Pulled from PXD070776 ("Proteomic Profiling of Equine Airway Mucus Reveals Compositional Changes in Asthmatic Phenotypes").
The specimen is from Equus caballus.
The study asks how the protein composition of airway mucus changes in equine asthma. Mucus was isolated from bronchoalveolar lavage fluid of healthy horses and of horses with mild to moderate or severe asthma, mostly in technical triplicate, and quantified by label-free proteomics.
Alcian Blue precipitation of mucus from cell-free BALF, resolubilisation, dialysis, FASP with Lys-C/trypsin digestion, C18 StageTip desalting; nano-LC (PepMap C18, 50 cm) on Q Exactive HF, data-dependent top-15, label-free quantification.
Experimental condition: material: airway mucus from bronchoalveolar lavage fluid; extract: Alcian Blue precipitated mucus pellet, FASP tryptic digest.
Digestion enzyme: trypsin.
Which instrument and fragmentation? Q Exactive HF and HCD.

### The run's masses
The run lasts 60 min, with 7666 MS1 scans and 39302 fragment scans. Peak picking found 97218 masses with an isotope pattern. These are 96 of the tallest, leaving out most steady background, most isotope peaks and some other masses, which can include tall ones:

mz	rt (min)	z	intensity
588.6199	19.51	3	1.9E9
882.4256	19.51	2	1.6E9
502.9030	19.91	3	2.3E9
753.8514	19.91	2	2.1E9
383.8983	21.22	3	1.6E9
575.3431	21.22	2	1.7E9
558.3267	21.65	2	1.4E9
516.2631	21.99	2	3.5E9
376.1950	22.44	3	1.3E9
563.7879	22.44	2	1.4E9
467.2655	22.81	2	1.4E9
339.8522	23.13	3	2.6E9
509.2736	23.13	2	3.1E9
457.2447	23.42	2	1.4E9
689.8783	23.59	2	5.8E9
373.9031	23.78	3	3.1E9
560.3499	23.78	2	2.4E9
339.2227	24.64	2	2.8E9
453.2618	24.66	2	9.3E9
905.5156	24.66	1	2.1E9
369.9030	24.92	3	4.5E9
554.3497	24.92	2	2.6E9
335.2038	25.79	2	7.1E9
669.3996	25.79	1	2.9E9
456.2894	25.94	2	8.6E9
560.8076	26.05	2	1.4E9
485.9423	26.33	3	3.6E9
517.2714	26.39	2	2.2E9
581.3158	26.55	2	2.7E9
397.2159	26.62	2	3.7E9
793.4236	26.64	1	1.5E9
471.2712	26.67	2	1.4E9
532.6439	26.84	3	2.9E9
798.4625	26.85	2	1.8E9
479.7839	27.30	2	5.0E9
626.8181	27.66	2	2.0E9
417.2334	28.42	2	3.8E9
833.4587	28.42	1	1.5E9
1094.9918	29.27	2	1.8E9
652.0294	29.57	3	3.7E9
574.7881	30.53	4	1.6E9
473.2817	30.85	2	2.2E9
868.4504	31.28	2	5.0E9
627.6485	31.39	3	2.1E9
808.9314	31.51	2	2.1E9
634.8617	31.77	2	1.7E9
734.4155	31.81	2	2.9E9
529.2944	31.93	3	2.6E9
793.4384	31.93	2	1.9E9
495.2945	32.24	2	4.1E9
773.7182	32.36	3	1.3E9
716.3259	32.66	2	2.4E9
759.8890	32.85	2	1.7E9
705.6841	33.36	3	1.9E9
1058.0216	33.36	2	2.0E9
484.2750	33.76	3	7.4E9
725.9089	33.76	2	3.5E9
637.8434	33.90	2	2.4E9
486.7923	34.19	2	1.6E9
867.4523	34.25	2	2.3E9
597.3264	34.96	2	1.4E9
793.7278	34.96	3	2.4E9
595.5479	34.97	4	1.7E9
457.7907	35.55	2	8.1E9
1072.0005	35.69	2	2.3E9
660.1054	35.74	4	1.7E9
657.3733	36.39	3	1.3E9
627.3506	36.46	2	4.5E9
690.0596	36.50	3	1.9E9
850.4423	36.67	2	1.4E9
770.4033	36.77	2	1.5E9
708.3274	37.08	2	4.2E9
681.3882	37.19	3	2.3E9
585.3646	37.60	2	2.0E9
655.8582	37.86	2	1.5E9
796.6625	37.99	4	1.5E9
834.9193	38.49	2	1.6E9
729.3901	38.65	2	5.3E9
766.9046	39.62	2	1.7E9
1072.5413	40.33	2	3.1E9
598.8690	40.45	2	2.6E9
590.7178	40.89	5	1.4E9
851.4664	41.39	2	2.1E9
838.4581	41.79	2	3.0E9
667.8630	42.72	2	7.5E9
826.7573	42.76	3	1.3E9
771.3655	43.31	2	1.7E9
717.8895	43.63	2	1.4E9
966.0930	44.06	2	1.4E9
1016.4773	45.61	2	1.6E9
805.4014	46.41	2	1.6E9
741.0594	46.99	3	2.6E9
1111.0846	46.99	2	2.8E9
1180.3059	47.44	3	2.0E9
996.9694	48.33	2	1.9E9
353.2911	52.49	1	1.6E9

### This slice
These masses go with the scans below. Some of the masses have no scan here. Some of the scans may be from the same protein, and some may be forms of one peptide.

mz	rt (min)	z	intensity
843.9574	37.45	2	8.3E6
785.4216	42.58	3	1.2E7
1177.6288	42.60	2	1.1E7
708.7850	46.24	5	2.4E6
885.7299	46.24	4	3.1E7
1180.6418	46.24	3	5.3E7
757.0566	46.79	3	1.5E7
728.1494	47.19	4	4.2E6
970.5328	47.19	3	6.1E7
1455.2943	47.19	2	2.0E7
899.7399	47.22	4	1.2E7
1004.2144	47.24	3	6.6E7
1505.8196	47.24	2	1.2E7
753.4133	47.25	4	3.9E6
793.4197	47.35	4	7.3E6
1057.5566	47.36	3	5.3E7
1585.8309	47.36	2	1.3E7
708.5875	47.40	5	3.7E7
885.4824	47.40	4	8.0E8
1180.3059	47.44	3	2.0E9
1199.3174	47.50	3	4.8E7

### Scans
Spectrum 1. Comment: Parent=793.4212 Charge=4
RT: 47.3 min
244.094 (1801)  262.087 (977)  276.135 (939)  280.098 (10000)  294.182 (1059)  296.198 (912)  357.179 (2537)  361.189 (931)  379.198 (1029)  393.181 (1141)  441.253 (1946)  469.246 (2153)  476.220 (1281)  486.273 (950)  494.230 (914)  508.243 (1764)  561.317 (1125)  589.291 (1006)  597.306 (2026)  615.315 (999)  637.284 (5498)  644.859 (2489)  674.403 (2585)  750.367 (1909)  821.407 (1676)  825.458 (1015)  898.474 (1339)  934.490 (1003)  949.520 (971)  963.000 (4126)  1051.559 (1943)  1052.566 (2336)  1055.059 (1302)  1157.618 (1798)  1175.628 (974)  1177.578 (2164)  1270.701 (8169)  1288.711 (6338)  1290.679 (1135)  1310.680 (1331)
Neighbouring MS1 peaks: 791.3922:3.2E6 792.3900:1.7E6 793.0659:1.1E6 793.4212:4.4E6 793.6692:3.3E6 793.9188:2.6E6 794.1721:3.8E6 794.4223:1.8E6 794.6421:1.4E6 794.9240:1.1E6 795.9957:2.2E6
Call: EPLFQPQVHVLPPPSEELALNELVTLTC[+57.0215] (very likely)
Source protein: Ig-like domain-containing protein (A0A9L0SDG9)
Assignments:
280.098 → y2
393.181 → y3
494.230 → y4
615.315 → b5
1175.628 → b10
1288.711 → b11
644.859 → b11^2
898.474 → b16^2
963.000 → b17^2
1055.059 → b19^2
262.087 → y2-18
476.220 → y4-18
469.246 → b4-18
597.306 → b5-18
1157.618 → b10-18
1270.701 → b11-18
244.094 → internal NE
276.135 → internal FQ
357.179 → internal LNE
379.198 → internal PPPS
486.273 → internal PLFQ
508.243 → internal PPPSE
561.317 → internal PQVHV
637.284 → internal PPPSEE
674.403 → internal PQVHVL

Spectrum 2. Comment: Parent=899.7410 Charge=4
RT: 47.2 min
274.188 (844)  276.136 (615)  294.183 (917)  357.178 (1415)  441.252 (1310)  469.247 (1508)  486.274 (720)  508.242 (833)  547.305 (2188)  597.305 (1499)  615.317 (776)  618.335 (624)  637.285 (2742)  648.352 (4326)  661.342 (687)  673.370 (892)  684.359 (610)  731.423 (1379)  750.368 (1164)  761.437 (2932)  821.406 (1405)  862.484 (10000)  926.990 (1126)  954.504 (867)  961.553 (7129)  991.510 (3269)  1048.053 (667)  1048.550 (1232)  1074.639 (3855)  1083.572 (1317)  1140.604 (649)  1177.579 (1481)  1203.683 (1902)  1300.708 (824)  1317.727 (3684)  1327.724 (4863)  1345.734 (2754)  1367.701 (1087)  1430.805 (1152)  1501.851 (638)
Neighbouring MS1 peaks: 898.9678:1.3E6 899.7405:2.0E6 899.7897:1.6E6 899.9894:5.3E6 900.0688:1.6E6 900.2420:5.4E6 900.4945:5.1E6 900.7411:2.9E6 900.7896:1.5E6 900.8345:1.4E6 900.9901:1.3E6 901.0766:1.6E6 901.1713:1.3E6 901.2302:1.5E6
Call: EPLFQPQVH[+57.0215]VLPPPSEELALNELVTLTC[+57.0215]LVR (likely)
Source protein: Ig-like domain-containing protein (A0A9L0SDG9), if the peptide is right
Assignments:
274.188 → y2
547.305 → y4
648.352 → y5
761.437 → y6
862.484 → y7
961.553 → y8
1074.639 → y9
1203.683 → y10
1317.727 → y11
1430.805 → y12
1501.851 → y13
615.317 → b5
1345.734 → b11
673.370 → b11^2
926.990 → b16^2
991.510 → b17^2
1048.053 → b18^2
1083.572 → b19^2
1300.708 → y11-17
469.247 → b4-18
597.305 → b5-18
1327.724 → b11-18
276.136 → internal FQ
357.178 → internal LNE
486.274 → internal PLFQ
508.242 → internal PPPSE
618.335 → internal PQVH[+57.0215]V
637.285 → internal PPPSEE
731.423 → internal PQVH[+57.0215]VL
1048.550 → b18^2 13C

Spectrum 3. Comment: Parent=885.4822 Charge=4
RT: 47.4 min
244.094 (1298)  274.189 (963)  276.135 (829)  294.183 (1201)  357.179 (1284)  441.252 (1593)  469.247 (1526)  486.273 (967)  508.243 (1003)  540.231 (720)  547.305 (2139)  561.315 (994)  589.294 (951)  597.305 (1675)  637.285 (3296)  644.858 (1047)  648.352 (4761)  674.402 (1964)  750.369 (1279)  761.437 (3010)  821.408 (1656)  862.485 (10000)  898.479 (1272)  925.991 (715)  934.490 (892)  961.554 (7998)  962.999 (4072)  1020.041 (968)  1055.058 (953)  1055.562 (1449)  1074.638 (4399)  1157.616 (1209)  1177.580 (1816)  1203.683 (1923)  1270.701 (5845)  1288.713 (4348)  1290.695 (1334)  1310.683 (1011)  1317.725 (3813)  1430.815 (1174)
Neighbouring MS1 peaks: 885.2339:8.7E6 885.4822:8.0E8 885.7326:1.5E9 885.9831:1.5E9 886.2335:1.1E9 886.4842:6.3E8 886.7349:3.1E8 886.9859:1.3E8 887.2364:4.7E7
Against scan 1, this peptide measures about 368.24 Da heavier. Recurring here: that scan's b11, b11^2, b16^2, b17^2 and b19^2. Moved by the same mass: that scan's y2 to 648.352 (y5 here), y3 to 761.437 (y6 here), y4 to 862.485 (y7 here).
Call: EPLFQPQVHVLPPPSEELALNELVTLTC[+57.0215]LVR (very likely)
Source protein: Ig-like domain-containing protein (A0A9L0SDG9)
Assignments:
274.189 → y2
547.305 → y4
648.352 → y5
761.437 → y6
862.485 → y7
961.554 → y8
1074.638 → y9
1203.683 → y10
1317.725 → y11
1430.815 → y12
1288.713 → b11
644.858 → b11^2
898.479 → b16^2
962.999 → b17^2
1055.058 → b19^2
1020.041 → y18-18^2
469.247 → b4-18
597.305 → b5-18
1157.616 → b10-18
1270.701 → b11-18
244.094 → internal NE
276.135 → internal FQ
357.179 → internal LNE
486.273 → internal PLFQ
508.243 → internal PPPSE
540.231 → internal PPSEE
561.315 → internal PQVHV
637.285 → internal PPPSEE
674.402 → internal PQVHVL
1055.562 → b19^2 13C

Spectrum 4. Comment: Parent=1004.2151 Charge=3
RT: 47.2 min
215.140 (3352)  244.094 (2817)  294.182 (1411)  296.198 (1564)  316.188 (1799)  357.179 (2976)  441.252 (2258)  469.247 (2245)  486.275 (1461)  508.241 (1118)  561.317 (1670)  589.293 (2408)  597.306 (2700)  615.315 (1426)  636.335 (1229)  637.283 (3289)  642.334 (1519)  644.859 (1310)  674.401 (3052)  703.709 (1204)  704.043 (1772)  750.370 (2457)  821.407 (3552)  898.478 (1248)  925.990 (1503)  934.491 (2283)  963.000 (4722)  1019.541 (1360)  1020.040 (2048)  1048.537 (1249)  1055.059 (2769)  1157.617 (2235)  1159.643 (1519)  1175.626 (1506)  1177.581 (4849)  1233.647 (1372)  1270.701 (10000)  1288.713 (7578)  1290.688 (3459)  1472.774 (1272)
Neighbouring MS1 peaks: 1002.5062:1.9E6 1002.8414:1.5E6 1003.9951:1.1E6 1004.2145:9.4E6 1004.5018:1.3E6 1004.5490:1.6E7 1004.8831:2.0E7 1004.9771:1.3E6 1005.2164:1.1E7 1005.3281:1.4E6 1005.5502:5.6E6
Compared with scan 1, the neutral mass is about 160.03 Da lighter. Shared peaks include that scan's b5, b10, b11, b11^2, b16^2, b17^2 and b19^2.
Call: EPLFQPQVHVLPPPSEELALNELVTLT (very likely)
Source protein: Ig-like domain-containing protein (A0A9L0SDG9)
Assignments:
615.315 → b5
1175.626 → b10
1288.713 → b11
644.859 → b11^2
898.478 → b16^2
963.000 → b17^2
1019.541 → b18^2
1055.059 → b19^2
215.140 → y2-18
316.188 → y3-18
469.247 → b4-18
597.306 → b5-18
1157.617 → b10-18
1270.701 → b11-18
244.094 → internal NE
357.179 → internal LNE
486.275 → internal PLFQ
508.241 → internal PPPSE
561.317 → internal PQVHV
637.283 → internal PPPSEE
674.401 → internal PQVHVL
1020.040 → b18^2 13C

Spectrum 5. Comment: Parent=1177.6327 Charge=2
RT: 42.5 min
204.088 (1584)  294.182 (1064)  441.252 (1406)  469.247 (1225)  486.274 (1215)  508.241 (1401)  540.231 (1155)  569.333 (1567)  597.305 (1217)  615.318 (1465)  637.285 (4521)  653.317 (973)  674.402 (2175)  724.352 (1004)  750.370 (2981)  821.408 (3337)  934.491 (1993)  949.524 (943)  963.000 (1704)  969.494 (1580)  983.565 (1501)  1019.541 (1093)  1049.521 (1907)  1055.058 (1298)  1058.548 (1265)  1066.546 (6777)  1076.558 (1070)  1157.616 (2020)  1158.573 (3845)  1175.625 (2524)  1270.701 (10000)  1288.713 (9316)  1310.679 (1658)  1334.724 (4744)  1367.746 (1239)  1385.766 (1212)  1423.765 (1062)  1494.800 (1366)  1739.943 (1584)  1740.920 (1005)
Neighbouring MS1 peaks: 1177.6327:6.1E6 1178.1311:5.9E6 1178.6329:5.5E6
Relative to scan 4, the neutral mass is about 656.37 Da lighter. The peaks in common include scan 4's b5, b10, b11, b17^2, b18^2 and b19^2.
Call: EPLFQPQVHVLPPPSEELALN (very likely)
Source protein: Ig-like domain-containing protein (A0A9L0SDG9)
Assignments:
969.494 → y9
1066.546 → y10
1739.943 → y16
615.318 → b5
1076.558 → b9
1175.625 → b10
1288.713 → b11
1385.766 → b12
963.000 → b17^2
1019.541 → b18^2
1055.058 → b19^2
1049.521 → y10-17
469.247 → b4-18
597.305 → b5-18
1058.548 → b9-18
1157.616 → b10-18
1270.701 → b11-18
1367.746 → b12-18
486.274 → internal PLFQ
508.241 → internal PPPSE
540.231 → internal PPSEE
637.285 → internal PPPSEE
653.317 → internal PPSEEL
674.402 → internal PQVHVL

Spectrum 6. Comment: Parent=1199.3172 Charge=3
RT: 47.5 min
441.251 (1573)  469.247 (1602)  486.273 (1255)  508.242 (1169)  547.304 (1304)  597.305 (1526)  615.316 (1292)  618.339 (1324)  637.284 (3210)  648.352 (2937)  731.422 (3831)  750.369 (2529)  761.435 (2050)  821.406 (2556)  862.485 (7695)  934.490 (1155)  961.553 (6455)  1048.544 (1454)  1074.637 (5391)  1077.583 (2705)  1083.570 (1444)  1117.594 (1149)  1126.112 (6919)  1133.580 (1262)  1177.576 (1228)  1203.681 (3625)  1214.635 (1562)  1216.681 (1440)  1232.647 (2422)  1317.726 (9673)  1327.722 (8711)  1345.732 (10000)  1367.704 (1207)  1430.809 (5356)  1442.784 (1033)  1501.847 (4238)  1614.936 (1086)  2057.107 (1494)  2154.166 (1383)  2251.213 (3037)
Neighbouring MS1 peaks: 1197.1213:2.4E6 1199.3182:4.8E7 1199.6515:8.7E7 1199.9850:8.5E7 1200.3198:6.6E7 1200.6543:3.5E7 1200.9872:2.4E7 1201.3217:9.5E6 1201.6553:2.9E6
Against scan 3, the neutral mass is about 57.03 Da heavier. The peaks in common include scan 3's y5, y6, y7, y8, y9, y10, y11 and y12. Moved by the same mass, divided by the ion's charge: scan 3's b11 to 1345.732, b19^2 to 1083.570.
Call: EPLFQPQVH[+57.0215]VLPPPSEELALNELVTLTC[+57.0215]LVR (likely)
Source protein: Ig-like domain-containing protein (A0A9L0SDG9), if the peptide is right
Assignments:
547.304 → y4
648.352 → y5
761.435 → y6
862.485 → y7
961.553 → y8
1074.637 → y9
1203.681 → y10
1317.726 → y11
1430.809 → y12
1501.847 → y13
1614.936 → y14
2057.107 → y18
2154.166 → y19
1077.583 → y19^2
2251.213 → y20
1126.112 → y20^2
615.316 → b5
1133.580 → b9
1232.647 → b10
1345.732 → b11
1442.784 → b12
1083.570 → b19^2
1117.594 → y20-17^2
469.247 → b4-18
597.305 → b5-18
1214.635 → b10-18
1327.722 → b11-18
486.273 → internal PLFQ
508.242 → internal PPPSE
618.339 → internal PQVH[+57.0215]V
637.284 → internal PPPSEE
731.422 → internal PQVH[+57.0215]VL

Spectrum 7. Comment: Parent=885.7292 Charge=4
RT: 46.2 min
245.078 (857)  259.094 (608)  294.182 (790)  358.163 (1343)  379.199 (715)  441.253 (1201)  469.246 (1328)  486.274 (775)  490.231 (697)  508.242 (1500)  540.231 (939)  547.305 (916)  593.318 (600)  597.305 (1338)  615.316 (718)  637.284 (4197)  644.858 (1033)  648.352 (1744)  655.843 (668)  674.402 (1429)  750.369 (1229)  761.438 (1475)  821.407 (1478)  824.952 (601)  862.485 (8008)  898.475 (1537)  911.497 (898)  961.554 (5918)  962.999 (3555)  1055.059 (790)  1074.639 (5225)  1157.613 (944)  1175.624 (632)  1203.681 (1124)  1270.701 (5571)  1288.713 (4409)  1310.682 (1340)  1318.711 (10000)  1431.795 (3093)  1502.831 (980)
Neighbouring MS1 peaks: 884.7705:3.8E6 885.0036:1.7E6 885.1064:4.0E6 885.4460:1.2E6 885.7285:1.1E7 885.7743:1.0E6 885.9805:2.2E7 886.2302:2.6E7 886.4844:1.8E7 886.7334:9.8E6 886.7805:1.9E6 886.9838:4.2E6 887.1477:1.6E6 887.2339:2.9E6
Compared with scan 3, the neutral mass is about 0.99 Da heavier. Recurring here: scan 3's b19^2, y4, y5, y6, y7, y8, y9 and y10. Moved by the same mass: scan 3's y11 to 1318.711, y12 to 1431.795.
Call: EPLFQPQVHVLPPPSEELALN[+0.9840]ELVTLTC[+57.0215]LVR (near certain)
Source protein: Ig-like domain-containing protein (A0A9L0SDG9)
Assignments:
547.305 → y4
648.352 → y5
761.438 → y6
862.485 → y7
961.554 → y8
1074.639 → y9
1203.681 → y10
1318.711 → y11
1431.795 → y12
1502.831 → y13
615.316 → b5
1175.624 → b10
1288.713 → b11
644.858 → b11^2
898.475 → b16^2
962.999 → b17^2
1055.059 → b19^2
469.246 → b4-18
597.305 → b5-18
1157.613 → b10-18
1270.701 → b11-18
824.952 → b15-18^2
245.078 → internal N[+0.9840]E
259.094 → internal EE
358.163 → internal LN[+0.9840]E
379.199 → internal PPPS
486.274 → internal PLFQ
508.242 → internal PPPSE
540.231 → internal PPSEE
637.284 → internal PPPSEE
674.402 → internal PQVHVL

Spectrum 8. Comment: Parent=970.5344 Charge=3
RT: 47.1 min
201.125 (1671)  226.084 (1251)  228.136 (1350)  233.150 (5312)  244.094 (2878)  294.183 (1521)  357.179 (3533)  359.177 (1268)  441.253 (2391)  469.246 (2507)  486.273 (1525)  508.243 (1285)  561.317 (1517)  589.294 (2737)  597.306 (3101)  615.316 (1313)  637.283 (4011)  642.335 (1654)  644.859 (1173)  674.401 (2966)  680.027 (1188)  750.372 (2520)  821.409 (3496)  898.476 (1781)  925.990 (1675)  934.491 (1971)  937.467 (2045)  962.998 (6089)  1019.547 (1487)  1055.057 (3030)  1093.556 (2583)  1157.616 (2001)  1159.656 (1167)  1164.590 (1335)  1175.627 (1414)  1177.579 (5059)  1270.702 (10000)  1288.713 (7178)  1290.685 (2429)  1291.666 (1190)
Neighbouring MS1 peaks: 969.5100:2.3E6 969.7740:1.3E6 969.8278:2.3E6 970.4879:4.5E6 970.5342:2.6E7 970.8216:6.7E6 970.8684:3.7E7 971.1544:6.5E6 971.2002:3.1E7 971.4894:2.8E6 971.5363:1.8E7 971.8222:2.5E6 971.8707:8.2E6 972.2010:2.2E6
Against scan 4, this peptide measures about 101.04 Da lighter. Recurring here: scan 4's b5, b10, b11, b11^2, b16^2, b17^2, b18^2 and b19^2.
Call: EPLFQPQVHVLPPPSEELALNELVTL (very likely)
Source protein: Ig-like domain-containing protein (A0A9L0SDG9)
Assignments:
233.150 → y2
615.316 → b5
1175.627 → b10
1288.713 → b11
644.859 → b11^2
898.476 → b16^2
962.998 → b17^2
1019.547 → b18^2
1055.057 → b19^2
469.246 → b4-18
597.306 → b5-18
1157.616 → b10-18
1270.702 → b11-18
201.125 → internal VT
226.084 → internal NE-18
228.136 → internal QV
244.094 → internal NE
357.179 → internal LNE
486.273 → internal PLFQ
508.243 → internal PPPSE
561.317 → internal PQVHV
637.283 → internal PPPSEE
674.401 → internal PQVHVL

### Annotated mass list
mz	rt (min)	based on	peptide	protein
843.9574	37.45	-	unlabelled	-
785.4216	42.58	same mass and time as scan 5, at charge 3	EPLFQPQVHVLPPPSEELALN	Ig-like domain-containing protein (A0A9L0SDG9)
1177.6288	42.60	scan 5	EPLFQPQVHVLPPPSEELALN	Ig-like domain-containing protein (A0A9L0SDG9)
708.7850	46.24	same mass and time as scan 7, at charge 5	EPLFQPQVHVLPPPSEELALN[+0.9840]ELVTLTC[+57.0215]LVR	Ig-like domain-containing protein (A0A9L0SDG9)
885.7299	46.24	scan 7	EPLFQPQVHVLPPPSEELALN[+0.9840]ELVTLTC[+57.0215]LVR	Ig-like domain-containing protein (A0A9L0SDG9)
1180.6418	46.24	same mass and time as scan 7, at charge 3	EPLFQPQVHVLPPPSEELALN[+0.9840]ELVTLTC[+57.0215]LVR	Ig-like domain-containing protein (A0A9L0SDG9)
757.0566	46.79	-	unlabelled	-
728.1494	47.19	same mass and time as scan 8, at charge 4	EPLFQPQVHVLPPPSEELALNELVTL	Ig-like domain-containing protein (A0A9L0SDG9)
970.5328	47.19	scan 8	EPLFQPQVHVLPPPSEELALNELVTL	Ig-like domain-containing protein (A0A9L0SDG9)
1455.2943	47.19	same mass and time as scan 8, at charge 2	EPLFQPQVHVLPPPSEELALNELVTL	Ig-like domain-containing protein (A0A9L0SDG9)
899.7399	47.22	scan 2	EPLFQPQVH[+57.0215]VLPPPSEELALNELVTLTC[+57.0215]LVR (uncertain)	Ig-like domain-containing protein (A0A9L0SDG9), if the peptide is right
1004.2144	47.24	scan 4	EPLFQPQVHVLPPPSEELALNELVTLT	Ig-like domain-containing protein (A0A9L0SDG9)
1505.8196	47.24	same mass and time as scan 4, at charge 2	EPLFQPQVHVLPPPSEELALNELVTLT	Ig-like domain-containing protein (A0A9L0SDG9)
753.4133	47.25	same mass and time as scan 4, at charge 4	EPLFQPQVHVLPPPSEELALNELVTLT	Ig-like domain-containing protein (A0A9L0SDG9)
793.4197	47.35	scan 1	EPLFQPQVHVLPPPSEELALNELVTLTC[+57.0215]	Ig-like domain-containing protein (A0A9L0SDG9)
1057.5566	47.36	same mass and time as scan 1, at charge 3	EPLFQPQVHVLPPPSEELALNELVTLTC[+57.0215]	Ig-like domain-containing protein (A0A9L0SDG9)
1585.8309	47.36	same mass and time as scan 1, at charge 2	EPLFQPQVHVLPPPSEELALNELVTLTC[+57.0215]	Ig-like domain-containing protein (A0A9L0SDG9)
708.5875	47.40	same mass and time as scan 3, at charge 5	EPLFQPQVHVLPPPSEELALNELVTLTC[+57.0215]LVR	Ig-like domain-containing protein (A0A9L0SDG9)
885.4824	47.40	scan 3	EPLFQPQVHVLPPPSEELALNELVTLTC[+57.0215]LVR	Ig-like domain-containing protein (A0A9L0SDG9)
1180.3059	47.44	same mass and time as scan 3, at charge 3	EPLFQPQVHVLPPPSEELALNELVTLTC[+57.0215]LVR	Ig-like domain-containing protein (A0A9L0SDG9)
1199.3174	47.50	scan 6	EPLFQPQVH[+57.0215]VLPPPSEELALNELVTLTC[+57.0215]LVR (uncertain)	Ig-like domain-containing protein (A0A9L0SDG9), if the peptide is right

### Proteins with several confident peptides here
- Scans 1, 3, 4, 5, 7 and 8: 5 peptides of Ig-like domain-containing protein (A0A9L0SDG9). These scans cover residues 255-285 of its 385 residues. Scans 2 and 6 may belong here too.